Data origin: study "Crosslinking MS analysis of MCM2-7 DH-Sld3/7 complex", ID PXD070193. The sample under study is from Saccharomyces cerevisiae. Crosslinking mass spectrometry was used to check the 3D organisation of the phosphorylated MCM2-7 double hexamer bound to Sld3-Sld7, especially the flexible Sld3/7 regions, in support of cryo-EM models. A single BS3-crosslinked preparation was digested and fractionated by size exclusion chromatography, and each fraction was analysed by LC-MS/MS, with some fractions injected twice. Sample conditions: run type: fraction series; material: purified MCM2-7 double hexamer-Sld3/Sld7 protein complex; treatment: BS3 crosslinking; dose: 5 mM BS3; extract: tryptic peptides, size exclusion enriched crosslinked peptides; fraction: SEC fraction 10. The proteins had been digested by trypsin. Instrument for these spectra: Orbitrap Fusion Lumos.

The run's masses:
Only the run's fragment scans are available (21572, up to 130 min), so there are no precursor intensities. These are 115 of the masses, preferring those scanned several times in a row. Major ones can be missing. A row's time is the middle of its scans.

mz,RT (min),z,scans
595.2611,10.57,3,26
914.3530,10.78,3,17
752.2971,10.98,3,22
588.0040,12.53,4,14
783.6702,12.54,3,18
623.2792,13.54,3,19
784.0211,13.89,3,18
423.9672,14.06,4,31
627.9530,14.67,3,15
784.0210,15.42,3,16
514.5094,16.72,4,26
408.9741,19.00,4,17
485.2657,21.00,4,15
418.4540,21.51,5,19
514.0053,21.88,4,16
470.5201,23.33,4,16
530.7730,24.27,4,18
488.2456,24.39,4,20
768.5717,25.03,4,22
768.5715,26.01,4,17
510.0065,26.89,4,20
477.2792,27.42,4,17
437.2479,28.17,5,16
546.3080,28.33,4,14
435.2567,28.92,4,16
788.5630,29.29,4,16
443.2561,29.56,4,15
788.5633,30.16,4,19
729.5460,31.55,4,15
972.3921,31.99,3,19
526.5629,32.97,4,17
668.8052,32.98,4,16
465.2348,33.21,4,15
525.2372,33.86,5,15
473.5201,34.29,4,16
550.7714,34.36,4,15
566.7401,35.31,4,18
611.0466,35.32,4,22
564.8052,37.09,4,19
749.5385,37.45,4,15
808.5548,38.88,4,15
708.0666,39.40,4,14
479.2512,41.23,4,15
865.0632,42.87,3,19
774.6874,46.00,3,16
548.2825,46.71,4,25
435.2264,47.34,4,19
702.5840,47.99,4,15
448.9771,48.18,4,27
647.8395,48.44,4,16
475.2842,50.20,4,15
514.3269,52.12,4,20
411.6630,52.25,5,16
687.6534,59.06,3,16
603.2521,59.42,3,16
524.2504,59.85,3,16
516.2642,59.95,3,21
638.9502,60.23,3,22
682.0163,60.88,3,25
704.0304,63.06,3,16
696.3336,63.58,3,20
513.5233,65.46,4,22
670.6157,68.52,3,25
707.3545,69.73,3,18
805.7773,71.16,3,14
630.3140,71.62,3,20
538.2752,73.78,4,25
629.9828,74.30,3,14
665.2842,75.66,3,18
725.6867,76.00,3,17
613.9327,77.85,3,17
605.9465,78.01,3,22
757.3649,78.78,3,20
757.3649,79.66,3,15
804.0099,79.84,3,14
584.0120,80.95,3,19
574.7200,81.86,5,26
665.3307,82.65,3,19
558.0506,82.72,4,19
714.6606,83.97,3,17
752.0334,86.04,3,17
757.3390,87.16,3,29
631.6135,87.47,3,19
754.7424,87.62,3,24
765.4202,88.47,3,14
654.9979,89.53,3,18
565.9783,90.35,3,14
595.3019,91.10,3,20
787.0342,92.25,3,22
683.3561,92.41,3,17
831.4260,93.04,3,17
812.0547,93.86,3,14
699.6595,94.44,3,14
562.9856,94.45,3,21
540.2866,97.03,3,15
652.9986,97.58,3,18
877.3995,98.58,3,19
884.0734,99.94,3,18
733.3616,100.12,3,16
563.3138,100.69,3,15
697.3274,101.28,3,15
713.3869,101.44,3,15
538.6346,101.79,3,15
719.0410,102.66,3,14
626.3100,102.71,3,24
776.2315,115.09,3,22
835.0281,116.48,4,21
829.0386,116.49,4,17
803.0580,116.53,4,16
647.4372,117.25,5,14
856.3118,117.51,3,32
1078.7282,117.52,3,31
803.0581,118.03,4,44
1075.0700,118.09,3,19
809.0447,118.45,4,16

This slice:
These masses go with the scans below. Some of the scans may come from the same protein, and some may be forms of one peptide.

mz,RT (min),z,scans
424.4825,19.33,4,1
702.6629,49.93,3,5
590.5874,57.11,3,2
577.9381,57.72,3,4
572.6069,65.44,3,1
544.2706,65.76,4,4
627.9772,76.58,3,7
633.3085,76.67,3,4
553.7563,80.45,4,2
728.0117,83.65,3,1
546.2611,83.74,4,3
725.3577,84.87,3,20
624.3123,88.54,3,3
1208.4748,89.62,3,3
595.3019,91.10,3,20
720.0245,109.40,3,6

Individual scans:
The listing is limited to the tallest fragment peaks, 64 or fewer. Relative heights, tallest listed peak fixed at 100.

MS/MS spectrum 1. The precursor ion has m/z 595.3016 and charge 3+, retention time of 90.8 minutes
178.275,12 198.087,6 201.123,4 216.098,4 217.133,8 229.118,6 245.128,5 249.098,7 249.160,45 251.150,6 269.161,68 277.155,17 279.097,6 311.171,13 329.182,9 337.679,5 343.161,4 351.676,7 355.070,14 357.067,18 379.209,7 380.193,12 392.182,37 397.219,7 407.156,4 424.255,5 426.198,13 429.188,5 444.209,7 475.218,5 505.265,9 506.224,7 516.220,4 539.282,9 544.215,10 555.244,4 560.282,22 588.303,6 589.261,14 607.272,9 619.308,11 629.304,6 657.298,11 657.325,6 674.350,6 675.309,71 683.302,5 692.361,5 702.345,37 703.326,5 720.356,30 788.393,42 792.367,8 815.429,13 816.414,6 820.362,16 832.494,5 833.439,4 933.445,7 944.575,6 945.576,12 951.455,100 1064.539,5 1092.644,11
Plausible peptides: {"IYDLNTIYIDYQHL": 0.99}
Peak labels:
| m/z | ion |
|---|---|
| 198.087 | NT-18 internal |
| 201.123 | DL-28 internal |
| 216.098 | NT internal |
| 229.118 | DL internal |
| 249.160 | a2 |
| 251.150 | y2-18 |
| 269.161 | y2 |
| 277.155 | b2 |
| 279.097 | YD internal |
| 311.171 | LNT-18 internal |
| 329.182 | LNT internal |
| 343.161 | DLN internal |
| 379.209 | y3-18 |
| 380.193 | y3-17 |
| 392.182 | b3 |
| 397.219 | y3 |
| 407.156 | DYQ internal |
| 429.188 | YQH internal |
| 444.209 | DLNT internal |
| 505.265 | b4 |
| 506.224 | YDLN internal |
| 544.215 | DYQH internal |
| 555.244 | YIDY internal |
| 560.282 | y4 |
| 619.308 | b5 |
| 657.298 | y5-18 |
| 675.309 | y5 |
| 692.361 | a6 |
| 702.345 | b6-18 |
| 703.326 | b6-17 |
| 720.356 | b6 |
| 788.393 | y6 |
| 815.429 | b7-18 |
| 816.414 | b7-17 |
| 833.439 | b7 |
| 933.445 | y7-18 |
| 951.455 | y7 |
| 1064.539 | y8 |

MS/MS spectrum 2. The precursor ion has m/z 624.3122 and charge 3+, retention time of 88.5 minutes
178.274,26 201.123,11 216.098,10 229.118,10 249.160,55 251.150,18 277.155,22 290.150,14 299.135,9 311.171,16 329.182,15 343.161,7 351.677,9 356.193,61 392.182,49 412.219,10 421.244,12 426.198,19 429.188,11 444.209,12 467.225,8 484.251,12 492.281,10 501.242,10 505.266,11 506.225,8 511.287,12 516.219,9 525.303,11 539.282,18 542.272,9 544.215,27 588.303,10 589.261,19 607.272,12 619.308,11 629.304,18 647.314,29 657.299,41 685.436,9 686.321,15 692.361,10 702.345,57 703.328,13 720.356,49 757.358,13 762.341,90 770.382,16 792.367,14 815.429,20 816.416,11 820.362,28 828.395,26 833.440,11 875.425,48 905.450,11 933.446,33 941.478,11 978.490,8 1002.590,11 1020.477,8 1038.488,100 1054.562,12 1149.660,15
Against scan 1, this peptide measures about 87.03 Da heavier. Recurring here: that scan's b2, b3, b4, b5, b6 and b7. Shifted by that mass: scan 1's y2 to 356.193 (y3 here), y3 to 484.251 (y4 here), y4 to 647.314 (y5 here), y5 to 762.341 (y6 here), y6 to 875.425 (y7 here).
Plausible peptides: {"IYDLNTIYIDYQHLS": 0.99}
Peak labels:
| m/z | ion |
|---|---|
| 201.123 | y2-18 |
| 216.098 | NT internal |
| 229.118 | DL internal |
| 249.160 | a2 |
| 251.150 | HL internal |
| 277.155 | b2 |
| 311.171 | LNT-18 internal |
| 329.182 | LNT internal |
| 343.161 | DLN internal |
| 356.193 | y3 |
| 392.182 | b3 |
| 429.188 | YQH internal |
| 444.209 | DLNT internal |
| 467.225 | y4-17 |
| 484.251 | y4 |
| 505.266 | b4 |
| 506.225 | YDLN internal |
| 542.272 | YQHL internal |
| 544.215 | DYQH internal |
| 619.308 | b5 |
| 629.304 | y5-18 |
| 647.314 | y5 |
| 692.361 | a6 |
| 702.345 | b6-18 |
| 703.328 | b6-17 |
| 720.356 | b6 |
| 762.341 | y6 |
| 815.429 | b7-18 |
| 816.416 | b7-17 |
| 833.440 | b7 |
| 875.425 | y7 |
| 978.490 | b8-18 |
| 1020.477 | y8-18 |
| 1038.488 | y8 |

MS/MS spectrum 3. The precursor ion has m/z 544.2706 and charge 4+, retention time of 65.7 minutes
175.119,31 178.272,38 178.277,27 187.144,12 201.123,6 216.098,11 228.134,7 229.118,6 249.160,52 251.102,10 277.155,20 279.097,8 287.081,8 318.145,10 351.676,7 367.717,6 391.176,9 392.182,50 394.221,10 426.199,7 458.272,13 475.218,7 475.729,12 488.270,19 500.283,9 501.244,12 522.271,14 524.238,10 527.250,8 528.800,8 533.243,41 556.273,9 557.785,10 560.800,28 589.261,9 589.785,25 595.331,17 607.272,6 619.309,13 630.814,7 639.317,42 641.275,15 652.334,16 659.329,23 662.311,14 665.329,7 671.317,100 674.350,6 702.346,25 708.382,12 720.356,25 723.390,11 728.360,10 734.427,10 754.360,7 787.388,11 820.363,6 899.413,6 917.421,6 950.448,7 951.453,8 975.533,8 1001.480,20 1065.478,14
Relative to scan 2, this peptide measures about 303.14 Da heavier. The peaks in common include scan 2's b2, b3, b5 and b6. Moved by the same mass: that scan's y3 to 659.329 (y5 here), y4 to 787.388 (y6 here), y5 to 950.448 (y7 here), y6 to 1065.478 (y8 here).
Plausible peptides: {"IYDLNTIYIDYQHLSM[+15.9949]R": 0.99}
Peak labels:
| m/z | ion |
|---|---|
| 175.119 | y1 |
| 201.123 | LS internal |
| 216.098 | NT internal |
| 228.134 | LN internal |
| 229.118 | DL internal |
| 249.160 | a2 |
| 251.102 | YD-28 internal |
| 277.155 | b2 |
| 279.097 | YD internal |
| 391.176 | y3-18 |
| 392.182 | b3 |
| 458.272 | y4-64 |
| 475.729 | y7(2+) |
| 501.244 | y8-64(2+) |
| 522.271 | y4 |
| 524.238 | y8-18(2+) |
| 533.243 | y8(2+) |
| 557.785 | y9-64(2+) |
| 589.785 | y9(2+) |
| 595.331 | y5-64 |
| 619.309 | b5 |
| 639.317 | y10-64(2+) |
| 659.329 | y5 |
| 662.311 | y10-18(2+) |
| 671.317 | y10(2+) |
| 702.346 | b6-18 |
| 720.356 | b6 |
| 723.390 | y6-64 |
| 787.388 | y6 |
| 950.448 | y7 |
| 1001.480 | y8-64 |
| 1065.478 | y8 |

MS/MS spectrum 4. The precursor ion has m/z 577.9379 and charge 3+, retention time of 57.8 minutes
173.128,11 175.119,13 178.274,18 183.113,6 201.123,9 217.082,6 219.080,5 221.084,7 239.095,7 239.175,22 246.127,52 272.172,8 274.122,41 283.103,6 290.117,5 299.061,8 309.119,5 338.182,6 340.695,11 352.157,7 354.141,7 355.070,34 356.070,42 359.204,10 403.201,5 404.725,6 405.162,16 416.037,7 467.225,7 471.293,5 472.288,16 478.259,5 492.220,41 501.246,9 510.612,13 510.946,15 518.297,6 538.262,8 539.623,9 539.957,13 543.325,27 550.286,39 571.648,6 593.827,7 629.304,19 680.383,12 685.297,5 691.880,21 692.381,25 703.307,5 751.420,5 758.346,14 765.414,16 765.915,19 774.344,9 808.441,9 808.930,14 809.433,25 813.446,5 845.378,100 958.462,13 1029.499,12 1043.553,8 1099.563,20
Plausible peptides: {"ENGALAM[+15.9949]AISEQYYR": 0.99}
Peak labels:
| m/z | ion |
|---|---|
| 175.119 | y1 |
| 283.103 | b3-18 |
| 290.117 | AM[+15.9949]A internal |
| 338.182 | y2 |
| 354.141 | b4-18 |
| 403.201 | ALAM[+15.9949] internal |
| 467.225 | b5-18 |
| 501.246 | y3 |
| 538.262 | b6-18 |
| 629.304 | y4 |
| 685.297 | b7-18 |
| 703.307 | b7 |
| 758.346 | y5 |
| 774.344 | b8 |
| 845.378 | y6 |
| 958.462 | y7 |
| 1029.499 | y8 |

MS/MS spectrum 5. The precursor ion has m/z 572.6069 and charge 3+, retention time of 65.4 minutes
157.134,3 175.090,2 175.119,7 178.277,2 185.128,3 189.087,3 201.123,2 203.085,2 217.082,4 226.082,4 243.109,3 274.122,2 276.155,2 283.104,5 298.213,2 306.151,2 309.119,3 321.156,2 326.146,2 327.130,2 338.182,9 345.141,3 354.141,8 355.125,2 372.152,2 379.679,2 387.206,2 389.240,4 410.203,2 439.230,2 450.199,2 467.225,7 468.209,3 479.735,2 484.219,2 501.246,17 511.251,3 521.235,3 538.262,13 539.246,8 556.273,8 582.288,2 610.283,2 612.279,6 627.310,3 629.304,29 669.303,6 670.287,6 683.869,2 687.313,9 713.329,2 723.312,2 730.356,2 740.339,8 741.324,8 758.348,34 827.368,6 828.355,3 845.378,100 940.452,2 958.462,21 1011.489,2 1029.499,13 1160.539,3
Against scan 4, the neutral mass is about 15.99 Da lighter. Recurring here: that scan's y1, y2, y3, y4, y6 and y8. Shifted by that mass: that scan's b7 to 687.313, b8 to 758.348.
Plausible peptides: {"ENGALAMAISEQYYR": 0.99}
Peak labels:
| m/z | ion |
|---|---|
| 157.134 | AL-28 internal |
| 175.090 | AM-28 internal |
| 175.119 | y1 |
| 185.128 | AL internal |
| 189.087 | SE-28 internal |
| 201.123 | IS internal |
| 203.085 | AM internal |
| 217.082 | SE internal |
| 226.082 | b2-18 |
| 243.109 | NGA internal |
| 274.122 | AMA internal |
| 283.104 | b3-18 |
| 321.156 | y2-17 |
| 327.130 | SEQ-18 internal |
| 338.182 | y2 |
| 345.141 | SEQ internal |
| 354.141 | b4-18 |
| 355.125 | b4-17 |
| 372.152 | b4 |
| 379.679 | y5(2+) |
| 387.206 | ALAM internal |
| 467.225 | b5-18 |
| 468.209 | b5-17 |
| 479.735 | y7(2+) |
| 484.219 | y3-17 |
| 501.246 | y3 |
| 538.262 | b6-18 |
| 539.246 | b6-17 |
| 556.273 | b6 |
| 612.279 | y4-17 |
| 629.304 | y4 |
| 669.303 | b7-18 |
| 670.287 | b7-17 |
| 687.313 | b7 |
| 730.356 | a8 |
| 740.339 | b8-18 |
| 741.324 | b8-17 |
| 758.348 | b8 |
| 827.368 | y6-18 |
| 828.355 | y6-17 |
| 845.378 | y6 |
| 940.452 | b10-18 |
| 958.462 | b10 |
| 1011.489 | y8-18 |
| 1029.499 | y8 |
| 1160.539 | y9 |

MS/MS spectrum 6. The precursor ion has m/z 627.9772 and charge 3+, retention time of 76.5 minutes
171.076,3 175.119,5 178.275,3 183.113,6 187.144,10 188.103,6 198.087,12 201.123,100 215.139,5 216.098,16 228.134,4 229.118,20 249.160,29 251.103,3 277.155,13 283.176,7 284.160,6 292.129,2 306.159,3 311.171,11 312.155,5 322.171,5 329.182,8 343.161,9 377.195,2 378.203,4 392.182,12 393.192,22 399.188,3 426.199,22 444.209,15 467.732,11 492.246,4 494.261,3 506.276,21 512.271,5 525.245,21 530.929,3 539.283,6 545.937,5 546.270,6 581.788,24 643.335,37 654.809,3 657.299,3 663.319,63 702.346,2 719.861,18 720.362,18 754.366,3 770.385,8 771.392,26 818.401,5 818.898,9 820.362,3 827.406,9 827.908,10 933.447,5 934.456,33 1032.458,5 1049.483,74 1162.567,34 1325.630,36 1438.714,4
Plausible peptides: {"DLNTIYIDYQHLSMR": 0.99}
Peak labels:
| m/z | ion |
|---|---|
| 175.119 | y1 |
| 187.144 | TI-28 internal |
| 188.103 | NT-28 internal |
| 198.087 | NT-18 internal |
| 201.123 | a2 |
| 215.139 | TI internal |
| 216.098 | NT internal |
| 228.134 | LN internal |
| 229.118 | b2 |
| 249.160 | IY-28 internal |
| 277.155 | IY internal |
| 292.129 | YQ internal |
| 306.159 | y2 |
| 311.171 | LNT-18 internal |
| 322.171 | y5(2+) |
| 329.182 | LNT internal |
| 343.161 | b3 |
| 377.195 | y6-18(2+) |
| 378.203 | TIY internal |
| 392.182 | YID internal |
| 393.192 | y3 |
| 426.199 | b4-18 |
| 444.209 | b4 |
| 467.732 | y7(2+) |
| 492.246 | NTIY internal |
| 506.276 | y4 |
| 525.245 | y8(2+) |
| 539.283 | b5-18 |
| 581.788 | y9(2+) |
| 643.335 | y5 |
| 654.809 | y10-17(2+) |
| 663.319 | y10(2+) |
| 702.346 | b6-18 |
| 719.861 | y11(2+) |
| 720.362 | b6 |
| 754.366 | y6-17 |
| 770.385 | y12(2+) |
| 771.392 | y6 |
| 818.401 | y13-18(2+) |
| 818.898 | y13-17(2+) |
| 827.406 | y13(2+) |
| 827.908 | y13(2+) 13C |
| 934.456 | y7 |
| 1032.458 | y8-17 |
| 1049.483 | y8 |
| 1162.567 | y9 |
| 1325.630 | y10 |
| 1438.714 | y11 |

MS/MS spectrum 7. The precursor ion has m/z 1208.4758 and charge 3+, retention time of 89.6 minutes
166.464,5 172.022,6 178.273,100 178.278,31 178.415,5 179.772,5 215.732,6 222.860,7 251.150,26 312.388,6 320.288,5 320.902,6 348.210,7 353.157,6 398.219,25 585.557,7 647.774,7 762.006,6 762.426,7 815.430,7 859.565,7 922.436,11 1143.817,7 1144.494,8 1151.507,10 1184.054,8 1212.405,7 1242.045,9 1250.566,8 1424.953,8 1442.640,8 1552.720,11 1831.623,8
Plausible peptides: none found

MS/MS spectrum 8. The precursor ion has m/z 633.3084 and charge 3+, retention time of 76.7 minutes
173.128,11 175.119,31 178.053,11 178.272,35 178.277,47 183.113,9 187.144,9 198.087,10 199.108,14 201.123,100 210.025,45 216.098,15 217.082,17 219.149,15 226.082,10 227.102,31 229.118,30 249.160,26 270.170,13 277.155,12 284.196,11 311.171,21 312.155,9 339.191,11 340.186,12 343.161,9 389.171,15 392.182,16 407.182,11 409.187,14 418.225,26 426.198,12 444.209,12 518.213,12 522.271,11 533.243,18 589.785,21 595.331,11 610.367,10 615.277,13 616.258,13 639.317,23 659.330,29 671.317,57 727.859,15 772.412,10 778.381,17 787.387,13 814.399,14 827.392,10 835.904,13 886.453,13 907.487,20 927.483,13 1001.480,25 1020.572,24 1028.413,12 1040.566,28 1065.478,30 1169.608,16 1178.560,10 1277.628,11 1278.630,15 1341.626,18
Against scan 6, this peptide measures about 15.99 Da heavier. Shared peaks include that scan's b2, b3, b4 and y1. Moved by the same mass: that scan's y3 to 409.187, y4 to 522.271, y5 to 659.330, y6 to 787.387, y8 to 1065.478.
Plausible peptides: {"DLNTIYIDYQHLSM[+15.9949]R": 0.99}
Peak labels:
| m/z | ion |
|---|---|
| 175.119 | y1 |
| 201.123 | a2 |
| 229.118 | b2 |
| 343.161 | b3 |
| 392.182 | YID internal |
| 409.187 | y3 |
| 426.198 | b4-18 |
| 444.209 | b4 |
| 522.271 | y4 |
| 533.243 | y8(2+) |
| 589.785 | y9(2+) |
| 595.331 | y5-64 |
| 639.317 | y10-64(2+) |
| 659.330 | y5 |
| 671.317 | y10(2+) |
| 727.859 | y11(2+) |
| 778.381 | y12(2+) |
| 787.387 | y6 |
| 886.453 | y7-64 |
| 1001.480 | y8-64 |
| 1065.478 | y8 |
| 1178.560 | y9 |
| 1277.628 | y10-64 |
| 1278.630 | y10-64 13C |
| 1341.626 | y10 |

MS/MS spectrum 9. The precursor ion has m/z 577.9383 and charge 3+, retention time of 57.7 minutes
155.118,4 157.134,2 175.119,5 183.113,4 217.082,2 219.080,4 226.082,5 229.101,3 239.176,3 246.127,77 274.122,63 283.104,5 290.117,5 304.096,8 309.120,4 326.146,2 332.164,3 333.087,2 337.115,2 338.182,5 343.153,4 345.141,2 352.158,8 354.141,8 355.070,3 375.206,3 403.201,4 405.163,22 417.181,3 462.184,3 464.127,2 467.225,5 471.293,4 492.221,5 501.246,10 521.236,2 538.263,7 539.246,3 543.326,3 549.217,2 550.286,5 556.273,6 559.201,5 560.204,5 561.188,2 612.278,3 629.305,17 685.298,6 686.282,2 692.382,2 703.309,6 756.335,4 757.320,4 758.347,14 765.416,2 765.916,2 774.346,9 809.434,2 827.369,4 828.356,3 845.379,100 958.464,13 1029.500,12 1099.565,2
The same precursor as scan 4 and at about the same time. The peaks in common include that scan's y1, y2, y3, y4, y5, y6, y7 and y8.
Plausible peptides: {"ENGALAM[+15.9949]AISEQYYR": 0.99}
Peak labels:
| m/z | ion |
|---|---|
| 175.119 | y1 |
| 217.082 | SE internal |
| 219.080 | AM[+15.9949] internal |
| 226.082 | b2-18 |
| 283.104 | b3-18 |
| 290.117 | AM[+15.9949]A internal |
| 332.164 | LAM[+15.9949] internal |
| 338.182 | y2 |
| 345.141 | SEQ internal |
| 354.141 | b4-18 |
| 403.201 | ALAM[+15.9949] internal |
| 467.225 | b5-18 |
| 501.246 | y3 |
| 538.263 | b6-18 |
| 539.246 | b6-17 |
| 556.273 | b6 |
| 612.278 | y4-17 |
| 629.305 | y4 |
| 685.298 | b7-18 |
| 686.282 | b7-17 |
| 703.309 | b7 |
| 756.335 | b8-18 |
| 757.320 | b8-17 |
| 758.347 | y5 |
| 774.346 | b8 |
| 827.369 | y6-18 |
| 828.356 | y6-17 |
| 845.379 | y6 |
| 958.464 | y7 |
| 1029.500 | y8 |

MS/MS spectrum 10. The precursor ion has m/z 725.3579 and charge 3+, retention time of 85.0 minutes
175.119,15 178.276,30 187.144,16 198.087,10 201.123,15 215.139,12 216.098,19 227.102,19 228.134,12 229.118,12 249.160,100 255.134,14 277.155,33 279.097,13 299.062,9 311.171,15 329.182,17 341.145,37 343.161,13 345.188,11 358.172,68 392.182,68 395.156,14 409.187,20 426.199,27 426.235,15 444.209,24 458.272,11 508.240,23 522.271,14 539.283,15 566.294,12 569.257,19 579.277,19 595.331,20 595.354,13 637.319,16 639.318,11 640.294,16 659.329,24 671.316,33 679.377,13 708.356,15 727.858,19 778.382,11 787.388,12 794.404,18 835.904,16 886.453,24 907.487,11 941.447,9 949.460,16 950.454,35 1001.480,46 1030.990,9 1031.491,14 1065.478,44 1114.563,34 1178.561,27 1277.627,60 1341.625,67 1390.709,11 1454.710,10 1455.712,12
Same neutral mass as scan 3, at another charge, but 19 min later. Recurring here: that scan's b3, y1, y4, y5, y6, y7, y8 and y10(2+).
Plausible peptides: {"IYDLNTIYIDYQHLSM[+15.9949]R": 0.99}
Peak labels:
| m/z | ion |
|---|---|
| 175.119 | y1 |
| 249.160 | a2 |
| 277.155 | b2 |
| 311.171 | LNT-18 internal |
| 329.182 | LNT internal |
| 343.161 | DLN internal |
| 345.188 | y3-64 |
| 392.182 | b3 |
| 409.187 | y3 |
| 444.209 | DLNT internal |
| 458.272 | y4-64 |
| 522.271 | y4 |
| 595.331 | y5-64 |
| 639.318 | y10-64(2+) |
| 659.329 | y5 |
| 671.316 | y10(2+) |
| 727.858 | y11(2+) |
| 778.382 | y12(2+) |
| 787.388 | y6 |
| 886.453 | y7-64 |
| 949.460 | y15(2+) |
| 950.454 | y7 |
| 1001.480 | y8-64 |
| 1030.990 | y16(2+) |
| 1031.491 | y16(2+) 13C |
| 1065.478 | y8 |
| 1114.563 | y9-64 |
| 1178.561 | y9 |
| 1277.627 | y10-64 |
| 1341.625 | y10 |
| 1390.709 | y11-64 |
| 1454.710 | y11 |
| 1455.712 | y11 13C |

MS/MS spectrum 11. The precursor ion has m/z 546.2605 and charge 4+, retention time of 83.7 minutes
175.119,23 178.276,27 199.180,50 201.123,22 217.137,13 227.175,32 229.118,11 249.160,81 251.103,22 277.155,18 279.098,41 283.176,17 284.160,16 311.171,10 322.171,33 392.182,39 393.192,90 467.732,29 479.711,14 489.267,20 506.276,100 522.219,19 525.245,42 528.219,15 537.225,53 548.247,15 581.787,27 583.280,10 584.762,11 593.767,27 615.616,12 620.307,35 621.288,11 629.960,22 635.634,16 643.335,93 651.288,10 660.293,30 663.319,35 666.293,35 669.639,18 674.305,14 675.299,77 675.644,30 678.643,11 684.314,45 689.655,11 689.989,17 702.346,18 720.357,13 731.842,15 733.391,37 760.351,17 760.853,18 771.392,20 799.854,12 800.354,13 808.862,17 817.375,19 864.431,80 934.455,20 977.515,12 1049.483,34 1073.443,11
Against scan 3, this peptide measures about 7.96 Da heavier. Recurring here: that scan's b2, b3, b6 and y1. Moved by the same mass, divided by the ion's charge: scan 3's y8 to 1073.443, y8(2+) to 537.225, y9(2+) to 593.767, y10(2+) to 675.299.
Plausible peptides: {"IYDLNTIYIDYQHLSMR, carrying an aluminium ion in place of three protons (+23.958 Da) at an undetermined site": 0.90}
Peak labels:
| m/z | ion |
|---|---|
| 175.119 | y1 |
| 201.123 | LS internal |
| 229.118 | DL internal |
| 249.160 | a2 |
| 251.103 | YD-28 internal |
| 277.155 | b2 |
| 279.098 | YD internal |
| 322.171 | y5(2+) |
| 392.182 | b3 |
| 393.192 | y3 |
| 467.732 | y7(2+) |
| 506.276 | y4 |
| 528.219 | y8-18(2+) |
| 537.225 | y8(2+) |
| 584.762 | y9-18(2+) |
| 593.767 | y9(2+) |
| 643.335 | y5 |
| 666.293 | y10-18(2+) |
| 675.299 | y10(2+) |
| 702.346 | b6-18 |
| 720.357 | b6 |
| 731.842 | y11(2+) |
| 771.392 | y6 |
| 934.455 | y7 |
| 1073.443 | y8 |

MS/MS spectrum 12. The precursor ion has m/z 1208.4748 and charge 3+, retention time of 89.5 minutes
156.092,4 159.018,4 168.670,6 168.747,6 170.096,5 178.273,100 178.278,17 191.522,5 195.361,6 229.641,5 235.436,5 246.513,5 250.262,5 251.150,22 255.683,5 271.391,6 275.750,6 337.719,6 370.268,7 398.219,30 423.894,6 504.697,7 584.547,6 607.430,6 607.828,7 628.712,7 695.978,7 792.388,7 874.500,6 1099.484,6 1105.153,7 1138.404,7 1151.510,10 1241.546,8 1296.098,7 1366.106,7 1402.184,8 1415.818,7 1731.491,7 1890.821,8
Plausible peptides: none found

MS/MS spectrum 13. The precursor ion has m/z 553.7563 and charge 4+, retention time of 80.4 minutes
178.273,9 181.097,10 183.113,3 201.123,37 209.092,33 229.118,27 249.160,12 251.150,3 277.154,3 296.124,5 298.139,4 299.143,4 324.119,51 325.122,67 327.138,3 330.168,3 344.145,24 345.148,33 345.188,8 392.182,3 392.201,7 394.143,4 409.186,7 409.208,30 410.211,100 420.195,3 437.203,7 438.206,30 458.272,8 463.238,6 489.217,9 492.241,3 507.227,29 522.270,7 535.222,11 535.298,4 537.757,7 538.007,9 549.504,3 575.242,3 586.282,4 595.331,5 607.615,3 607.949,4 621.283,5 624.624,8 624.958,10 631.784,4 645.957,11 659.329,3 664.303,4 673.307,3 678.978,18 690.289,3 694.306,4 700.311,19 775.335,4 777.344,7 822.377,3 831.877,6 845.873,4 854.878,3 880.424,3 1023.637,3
Plausible peptides: {"IYDLNTIYIDYQHLSM[+15.9949]R with a calcium ion in place of two protons (+37.947 Da) (unlocalised)": 0.40}
Peak labels:
| m/z | ion |
|---|---|
| 249.160 | a2 |
| 277.154 | b2 |
| 330.168 | y5(2+) |
| 345.188 | y3-64 |
| 392.182 | b3 |
| 409.186 | y3 |
| 458.272 | y4-64 |
| 522.270 | y4 |
| 537.757 | precursor-64(4+) |
| 538.007 | precursor-64(4+) 13C |
| 549.504 | precursor-17(4+) |
| 595.331 | y5-64 |
| 607.615 | y14(3+) |
| 607.949 | y14(3+) 13C |
| 645.957 | y15(3+) |
| 659.329 | y5 |
| 690.289 | y10(2+) |
| 700.311 | y16(3+) |
| 845.873 | b13(2+) |

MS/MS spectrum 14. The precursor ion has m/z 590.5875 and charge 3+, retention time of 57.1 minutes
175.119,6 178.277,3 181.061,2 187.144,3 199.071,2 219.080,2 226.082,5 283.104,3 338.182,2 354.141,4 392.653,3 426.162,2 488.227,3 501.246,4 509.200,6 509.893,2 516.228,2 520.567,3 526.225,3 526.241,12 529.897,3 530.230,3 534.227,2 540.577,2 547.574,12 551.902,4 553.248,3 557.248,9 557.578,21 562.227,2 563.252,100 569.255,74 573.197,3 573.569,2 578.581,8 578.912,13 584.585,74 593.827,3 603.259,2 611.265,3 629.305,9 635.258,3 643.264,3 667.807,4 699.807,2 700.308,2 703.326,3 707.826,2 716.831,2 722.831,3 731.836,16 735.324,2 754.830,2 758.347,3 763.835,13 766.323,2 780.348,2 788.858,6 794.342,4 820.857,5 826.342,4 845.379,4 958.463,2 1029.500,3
Plausible peptides: none found

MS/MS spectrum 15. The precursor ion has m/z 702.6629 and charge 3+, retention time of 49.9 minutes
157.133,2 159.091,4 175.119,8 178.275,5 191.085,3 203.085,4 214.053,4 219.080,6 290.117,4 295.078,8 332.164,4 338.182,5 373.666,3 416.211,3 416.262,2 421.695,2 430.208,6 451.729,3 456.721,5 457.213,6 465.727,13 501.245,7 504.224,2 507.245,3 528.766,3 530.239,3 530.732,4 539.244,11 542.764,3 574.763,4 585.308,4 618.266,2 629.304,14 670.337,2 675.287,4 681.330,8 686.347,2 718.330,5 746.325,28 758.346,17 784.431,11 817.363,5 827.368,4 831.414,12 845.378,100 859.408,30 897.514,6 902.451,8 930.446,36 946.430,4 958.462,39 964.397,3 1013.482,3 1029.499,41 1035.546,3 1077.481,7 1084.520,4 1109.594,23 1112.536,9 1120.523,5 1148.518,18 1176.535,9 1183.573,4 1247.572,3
Compared with scan 9, the neutral mass is about 374.17 Da heavier. The peaks in common include scan 9's y1, y2, y3, y4, y5, y6, y7 and y8. Moved by the same mass: scan 9's b6 to 930.446 (b9 here), b7 to 1077.481 (b10 here), b8 to 1148.518 (b11 here).
Plausible peptides: {"SMRENGALAM[+15.9949]AISEQYYR": 0.99}
Peak labels:
| m/z | ion |
|---|---|
| 175.119 | y1 |
| 191.085 | a2 |
| 219.080 | b2 |
| 290.117 | AM[+15.9949]A internal |
| 332.164 | LAM[+15.9949] internal |
| 338.182 | y2 |
| 373.666 | b7(2+) |
| 421.695 | b8-17(2+) |
| 430.208 | b8(2+) |
| 456.721 | b9-18(2+) |
| 457.213 | b9-17(2+) |
| 465.727 | b9(2+) |
| 501.245 | y3 |
| 504.224 | b4 |
| 530.239 | b10-18(2+) |
| 530.732 | b10-17(2+) |
| 539.244 | b10(2+) |
| 574.763 | b11(2+) |
| 618.266 | b5 |
| 629.304 | y4 |
| 675.287 | b6 |
| 681.330 | precursor-64(3+) |
| 718.330 | a7 |
| 746.325 | b7 |
| 758.346 | y5 |
| 827.368 | y6-18 |
| 831.414 | a8 |
| 845.378 | y6 |
| 859.408 | b8 |
| 902.451 | a9 |
| 930.446 | b9 |
| 958.462 | y7 |
| 1013.482 | b10-64 |
| 1029.499 | y8 |
| 1077.481 | b10 |
| 1084.520 | b11-64 |
| 1112.536 | y9-64 |
| 1120.523 | a11 |
| 1148.518 | b11 |
| 1176.535 | y9 |
| 1183.573 | y10-64 |
| 1247.572 | y10 |

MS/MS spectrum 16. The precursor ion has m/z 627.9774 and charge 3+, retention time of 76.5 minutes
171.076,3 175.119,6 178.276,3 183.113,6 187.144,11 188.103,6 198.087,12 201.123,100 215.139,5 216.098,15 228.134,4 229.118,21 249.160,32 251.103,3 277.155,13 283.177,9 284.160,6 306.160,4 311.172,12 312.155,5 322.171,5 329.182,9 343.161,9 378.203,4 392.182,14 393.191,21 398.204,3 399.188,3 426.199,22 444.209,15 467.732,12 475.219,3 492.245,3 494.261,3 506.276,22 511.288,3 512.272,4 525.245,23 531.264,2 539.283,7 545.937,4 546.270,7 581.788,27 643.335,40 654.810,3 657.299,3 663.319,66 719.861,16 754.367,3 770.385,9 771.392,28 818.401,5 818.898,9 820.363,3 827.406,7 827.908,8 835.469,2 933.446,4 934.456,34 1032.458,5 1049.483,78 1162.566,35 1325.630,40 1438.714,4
Same precursor as scan 6 and at about the same time. The peaks in common include that scan's y9, y9(2+), y10, y10(2+), y11, y11(2+), y12(2+) and y13(2+).
Plausible peptides: {"DLNTIYIDYQHLSMR": 0.99}
Peak labels:
| m/z | ion |
|---|---|
| 175.119 | y1 |
| 187.144 | TI-28 internal |
| 188.103 | NT-28 internal |
| 198.087 | NT-18 internal |
| 201.123 | a2 |
| 215.139 | TI internal |
| 216.098 | NT internal |
| 228.134 | LN internal |
| 229.118 | b2 |
| 249.160 | IY-28 internal |
| 277.155 | IY internal |
| 306.160 | y2 |
| 311.172 | LNT-18 internal |
| 322.171 | y5(2+) |
| 329.182 | LNT internal |
| 343.161 | b3 |
| 378.203 | TIY internal |
| 392.182 | YID internal |
| 393.191 | y3 |
| 426.199 | b4-18 |
| 444.209 | b4 |
| 467.732 | y7(2+) |
| 492.245 | NTIY internal |
| 506.276 | y4 |
| 525.245 | y8(2+) |
| 539.283 | b5-18 |
| 581.788 | y9(2+) |
| 643.335 | y5 |
| 654.810 | y10-17(2+) |
| 663.319 | y10(2+) |
| 719.861 | y11(2+) |
| 754.367 | y6-17 |
| 770.385 | y12(2+) |
| 771.392 | y6 |
| 818.401 | y13-18(2+) |
| 818.898 | y13-17(2+) |
| 827.406 | y13(2+) |
| 827.908 | y13(2+) 13C |
| 934.456 | y7 |
| 1032.458 | y8-17 |
| 1049.483 | y8 |
| 1162.566 | y9 |
| 1325.630 | y10 |
| 1438.714 | y11 |

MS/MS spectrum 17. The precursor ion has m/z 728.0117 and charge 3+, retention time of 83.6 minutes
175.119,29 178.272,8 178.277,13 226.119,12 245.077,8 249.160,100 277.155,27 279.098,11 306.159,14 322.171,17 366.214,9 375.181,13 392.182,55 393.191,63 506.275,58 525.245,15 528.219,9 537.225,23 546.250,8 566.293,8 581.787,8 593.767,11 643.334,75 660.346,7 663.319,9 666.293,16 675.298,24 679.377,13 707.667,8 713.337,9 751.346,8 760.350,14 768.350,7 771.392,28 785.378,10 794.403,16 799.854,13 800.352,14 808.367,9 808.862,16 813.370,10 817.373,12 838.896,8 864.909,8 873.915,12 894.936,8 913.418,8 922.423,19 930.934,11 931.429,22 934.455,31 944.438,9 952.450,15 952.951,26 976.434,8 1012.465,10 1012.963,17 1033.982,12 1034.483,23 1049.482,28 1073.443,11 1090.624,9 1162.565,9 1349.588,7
Same neutral mass as scan 11, in a different charge state and at about the same time. The peaks in common include scan 11's y5, y5(2+), y6, y7, y8, y8(2+), y9(2+) and y10(2+).
Plausible peptides: {"IYDLNTIYIDYQHLSMR plus an aluminium ion in place of three protons (+23.958 Da), site not determined": 0.90}
Peak labels:
| m/z | ion |
|---|---|
| 175.119 | y1 |
| 249.160 | a2 |
| 277.155 | b2 |
| 279.098 | YD internal |
| 306.159 | y2 |
| 322.171 | y5(2+) |
| 375.181 | y3-18 |
| 392.182 | b3 |
| 393.191 | y3 |
| 506.275 | y4 |
| 528.219 | y8-18(2+) |
| 537.225 | y8(2+) |
| 593.767 | y9(2+) |
| 643.334 | y5 |
| 666.293 | y10-18(2+) |
| 675.298 | y10(2+) |
| 771.392 | y6 |
| 934.455 | y7 |
| 944.438 | y15-18(2+) |
| 1073.443 | y8 |
| 1349.588 | y10 |

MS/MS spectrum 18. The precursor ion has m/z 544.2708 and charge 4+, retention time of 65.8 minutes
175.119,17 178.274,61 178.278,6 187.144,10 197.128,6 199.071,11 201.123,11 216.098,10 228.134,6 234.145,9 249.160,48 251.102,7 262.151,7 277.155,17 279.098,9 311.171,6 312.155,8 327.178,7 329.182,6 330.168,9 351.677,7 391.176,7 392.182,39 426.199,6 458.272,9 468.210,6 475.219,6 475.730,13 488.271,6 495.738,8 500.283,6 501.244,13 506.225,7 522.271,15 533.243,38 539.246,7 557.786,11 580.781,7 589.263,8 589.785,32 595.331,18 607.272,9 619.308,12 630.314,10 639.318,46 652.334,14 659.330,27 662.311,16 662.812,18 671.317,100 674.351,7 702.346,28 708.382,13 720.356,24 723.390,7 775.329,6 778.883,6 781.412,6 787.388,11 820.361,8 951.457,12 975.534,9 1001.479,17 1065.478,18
The same precursor as scan 3 and at about the same time. Shared peaks include scan 3's y4, y5, y6, y7(2+), y8, y8(2+), y9(2+) and y10(2+).
Plausible peptides: {"IYDLNTIYIDYQHLSM[+15.9949]R": 0.99}
Peak labels:
| m/z | ion |
|---|---|
| 175.119 | y1 |
| 201.123 | LS internal |
| 216.098 | NT internal |
| 228.134 | LN internal |
| 249.160 | a2 |
| 251.102 | YD-28 internal |
| 277.155 | b2 |
| 279.098 | YD internal |
| 311.171 | LNT-18 internal |
| 329.182 | LNT internal |
| 330.168 | y5(2+) |
| 391.176 | y3-18 |
| 392.182 | b3 |
| 458.272 | y4-64 |
| 475.730 | y7(2+) |
| 501.244 | y8-64(2+) |
| 506.225 | YDLN internal |
| 522.271 | y4 |
| 533.243 | y8(2+) |
| 557.786 | y9-64(2+) |
| 580.781 | y9-18(2+) |
| 589.785 | y9(2+) |
| 595.331 | y5-64 |
| 619.308 | b5 |
| 639.318 | y10-64(2+) |
| 659.330 | y5 |
| 662.311 | y10-18(2+) |
| 662.812 | y10-18(2+) 13C |
| 671.317 | y10(2+) |
| 702.346 | b6-18 |
| 720.356 | b6 |
| 723.390 | y6-64 |
| 787.388 | y6 |
| 1001.479 | y8-64 |
| 1065.478 | y8 |

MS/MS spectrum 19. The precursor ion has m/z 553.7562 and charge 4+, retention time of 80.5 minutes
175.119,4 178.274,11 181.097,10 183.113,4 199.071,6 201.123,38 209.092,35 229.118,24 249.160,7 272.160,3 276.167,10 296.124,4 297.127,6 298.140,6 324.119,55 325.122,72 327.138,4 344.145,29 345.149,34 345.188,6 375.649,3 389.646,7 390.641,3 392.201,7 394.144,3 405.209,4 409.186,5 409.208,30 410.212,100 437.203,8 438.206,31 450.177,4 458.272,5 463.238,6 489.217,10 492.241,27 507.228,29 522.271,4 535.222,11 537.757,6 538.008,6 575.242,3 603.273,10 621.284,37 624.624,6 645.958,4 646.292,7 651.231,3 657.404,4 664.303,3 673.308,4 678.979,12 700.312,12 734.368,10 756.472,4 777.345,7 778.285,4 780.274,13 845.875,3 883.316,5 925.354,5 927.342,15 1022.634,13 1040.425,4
Plausible peptides: no confident match

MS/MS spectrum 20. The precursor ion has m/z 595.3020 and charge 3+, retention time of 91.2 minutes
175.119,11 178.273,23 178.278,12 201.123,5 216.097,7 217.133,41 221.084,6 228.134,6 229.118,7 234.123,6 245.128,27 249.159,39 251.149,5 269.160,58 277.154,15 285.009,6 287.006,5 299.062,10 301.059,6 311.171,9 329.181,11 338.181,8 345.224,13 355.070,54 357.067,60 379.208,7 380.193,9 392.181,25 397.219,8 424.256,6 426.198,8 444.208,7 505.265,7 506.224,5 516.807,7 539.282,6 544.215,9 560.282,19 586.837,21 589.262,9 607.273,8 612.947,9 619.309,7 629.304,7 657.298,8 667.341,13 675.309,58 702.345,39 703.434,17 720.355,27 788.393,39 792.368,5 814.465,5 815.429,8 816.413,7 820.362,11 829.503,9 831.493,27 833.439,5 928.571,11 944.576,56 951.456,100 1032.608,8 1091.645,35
Same precursor as scan 1 and at about the same time. The peaks in common include that scan's b6, b7, y2, y3, y4, y5, y6 and y7.
Plausible peptides: {"IYDLNTIYIDYQHL": 0.99}
Peak labels:
| m/z | ion |
|---|---|
| 201.123 | DL-28 internal |
| 216.097 | NT internal |
| 228.134 | LN internal |
| 229.118 | DL internal |
| 249.159 | a2 |
| 251.149 | y2-18 |
| 269.160 | y2 |
| 277.154 | b2 |
| 311.171 | LNT-18 internal |
| 329.181 | LNT internal |
| 379.208 | y3-18 |
| 380.193 | y3-17 |
| 392.181 | b3 |
| 397.219 | y3 |
| 444.208 | DLNT internal |
| 505.265 | b4 |
| 506.224 | YDLN internal |
| 544.215 | DYQH internal |
| 560.282 | y4 |
| 619.309 | b5 |
| 657.298 | y5-18 |
| 675.309 | y5 |
| 702.345 | b6-18 |
| 720.355 | b6 |
| 788.393 | y6 |
| 815.429 | b7-18 |
| 816.413 | b7-17 |
| 833.439 | b7 |
| 951.456 | y7 |

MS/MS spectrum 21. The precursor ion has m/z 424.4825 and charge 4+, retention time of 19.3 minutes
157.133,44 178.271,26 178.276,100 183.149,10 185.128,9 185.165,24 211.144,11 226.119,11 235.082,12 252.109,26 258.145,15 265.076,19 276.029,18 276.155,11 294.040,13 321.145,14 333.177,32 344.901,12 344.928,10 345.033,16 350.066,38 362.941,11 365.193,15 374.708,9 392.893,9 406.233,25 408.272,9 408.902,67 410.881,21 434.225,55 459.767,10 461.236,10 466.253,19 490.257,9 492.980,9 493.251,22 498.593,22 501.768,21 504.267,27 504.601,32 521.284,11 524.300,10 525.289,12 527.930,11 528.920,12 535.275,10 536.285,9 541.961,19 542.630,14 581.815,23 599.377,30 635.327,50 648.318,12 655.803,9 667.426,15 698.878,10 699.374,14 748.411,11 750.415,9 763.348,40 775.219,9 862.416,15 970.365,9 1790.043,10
Plausible peptides: {"ALNHVKK[+42.0106]VDDVTGEK": 0.50, "ALNHVK[+42.0106]KVDDVTGEK": 0.35}
The site of the modification is ambiguous.
Peak labels (top candidate):
| m/z | ion |
|---|---|
| 157.133 | a2 |
| 185.128 | b2 |
| 258.145 | y2-18 |
| 276.155 | y2 |
| 333.177 | y3 |
| 365.193 | LNH internal |
| 434.225 | y4 |
| 466.253 | y12(3+) |
| 504.267 | y13(3+) |
| 504.601 | y13(3+) 13C |
| 524.300 | b9(2+) |
| 541.961 | y14(3+) |
| 581.815 | b10(2+) |
| 648.318 | y6 |
| 698.878 | y12(2+) |
| 699.374 | y12(2+) 13C |
| 763.348 | y7 |
| 862.416 | y8 |

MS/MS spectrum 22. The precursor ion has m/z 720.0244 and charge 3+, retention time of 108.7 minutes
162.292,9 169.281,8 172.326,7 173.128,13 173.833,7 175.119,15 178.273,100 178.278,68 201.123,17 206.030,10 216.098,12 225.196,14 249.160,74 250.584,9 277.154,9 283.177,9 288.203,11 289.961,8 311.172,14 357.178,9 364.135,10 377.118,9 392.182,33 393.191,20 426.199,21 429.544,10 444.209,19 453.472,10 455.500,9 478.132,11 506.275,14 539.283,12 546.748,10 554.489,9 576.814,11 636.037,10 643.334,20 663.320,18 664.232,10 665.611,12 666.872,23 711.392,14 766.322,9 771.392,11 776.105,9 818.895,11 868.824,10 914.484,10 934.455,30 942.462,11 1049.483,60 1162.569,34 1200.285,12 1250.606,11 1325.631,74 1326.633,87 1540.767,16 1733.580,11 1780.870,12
Relative to scan 10, the neutral mass is about 16.00 Da lighter. Shared peaks include scan 10's b2, b3 and y1. Shifted by that mass: that scan's y3 to 393.191, y4 to 506.275, y5 to 643.334, y6 to 771.392, y7 to 934.455.
Plausible peptides: {"IYDLNTIYIDYQHLSMR": 0.99}
Peak labels:
| m/z | ion |
|---|---|
| 175.119 | y1 |
| 249.160 | a2 |
| 277.154 | b2 |
| 392.182 | b3 |
| 393.191 | y3 |
| 444.209 | DLNT internal |
| 506.275 | y4 |
| 643.334 | y5 |
| 663.320 | y10(2+) |
| 771.392 | y6 |
| 818.895 | y13-17(2+) |
| 934.455 | y7 |
| 1049.483 | y8 |
| 1162.569 | y9 |
| 1325.631 | y10 |
| 1326.633 | y10 13C |

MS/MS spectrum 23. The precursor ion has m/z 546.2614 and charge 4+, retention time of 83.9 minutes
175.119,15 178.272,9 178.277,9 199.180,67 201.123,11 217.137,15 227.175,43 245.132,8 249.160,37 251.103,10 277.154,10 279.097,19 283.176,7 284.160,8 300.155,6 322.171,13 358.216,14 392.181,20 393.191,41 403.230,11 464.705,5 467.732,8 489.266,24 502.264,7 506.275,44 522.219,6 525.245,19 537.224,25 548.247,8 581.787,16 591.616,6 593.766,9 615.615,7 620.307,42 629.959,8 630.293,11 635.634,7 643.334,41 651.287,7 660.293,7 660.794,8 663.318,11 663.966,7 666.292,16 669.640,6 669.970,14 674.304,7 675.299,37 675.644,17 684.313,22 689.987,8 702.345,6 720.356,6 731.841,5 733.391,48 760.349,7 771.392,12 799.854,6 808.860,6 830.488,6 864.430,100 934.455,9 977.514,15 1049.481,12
Same neutral mass as scan 17, at another charge and at about the same time. The peaks in common include that scan's y4, y5, y5(2+), y6, y7, y8(2+), y9(2+) and y10(2+).
Plausible peptides: {"IYDLNTIYIDYQHLSMR, carrying an aluminium ion in place of three protons (+23.958 Da) at an undetermined site": 0.90}
Peak labels:
| m/z | ion |
|---|---|
| 175.119 | y1 |
| 249.160 | a2 |
| 277.154 | b2 |
| 322.171 | y5(2+) |
| 392.181 | b3 |
| 393.191 | y3 |
| 467.732 | y7(2+) |
| 506.275 | y4 |
| 537.224 | y8(2+) |
| 593.766 | y9(2+) |
| 643.334 | y5 |
| 666.292 | y10-18(2+) |
| 675.299 | y10(2+) |
| 702.345 | b6-18 |
| 720.356 | b6 |
| 731.841 | y11(2+) |
| 771.392 | y6 |
| 934.455 | y7 |

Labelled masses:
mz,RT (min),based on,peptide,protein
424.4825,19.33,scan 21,ALNHVKK[+42.0106]VDDVTGEK (site uncertain),MCM6
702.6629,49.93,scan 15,SMRENGALAM[+15.9949]AISEQYYR,MCM6
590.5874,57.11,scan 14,unknown,-
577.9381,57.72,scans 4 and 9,ENGALAM[+15.9949]AISEQYYR,MCM6
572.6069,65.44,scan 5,ENGALAMAISEQYYR,MCM6
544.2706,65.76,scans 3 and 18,IYDLNTIYIDYQHLSM[+15.9949]R,MCM6
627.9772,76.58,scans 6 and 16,DLNTIYIDYQHLSMR,MCM6
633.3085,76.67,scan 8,DLNTIYIDYQHLSM[+15.9949]R,MCM6
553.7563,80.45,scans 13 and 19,IYDLNTIYIDYQHLSM[+15.9949]R + a calcium ion in place of two protons (+37.947 Da) (site open) (only a guess),"MCM6, if the peptide is right"
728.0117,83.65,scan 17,IYDLNTIYIDYQHLSMR with an aluminium ion in place of three protons (+23.958 Da) (unlocalised),MCM6
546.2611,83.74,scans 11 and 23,IYDLNTIYIDYQHLSMR with an aluminium ion in place of three protons (+23.958 Da) (unlocalised),MCM6
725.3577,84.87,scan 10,IYDLNTIYIDYQHLSM[+15.9949]R,MCM6
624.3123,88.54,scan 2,IYDLNTIYIDYQHLS,MCM6
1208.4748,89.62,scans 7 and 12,unknown,-
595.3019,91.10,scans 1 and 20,IYDLNTIYIDYQHL,MCM6
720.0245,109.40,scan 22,IYDLNTIYIDYQHLSMR,MCM6

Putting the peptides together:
- Scans 1, 2, 3, 4, 5, 6, 8, 9, 10, 11, 15, 16, 17, 18, 20, 21, 22 and 23: 7 peptides of DNA replication licensing factor MCM6 (MCM6, P53091). These scans cover residues 96-110 and 145-176 of its 1017 residues. Scan 13 may belong here too.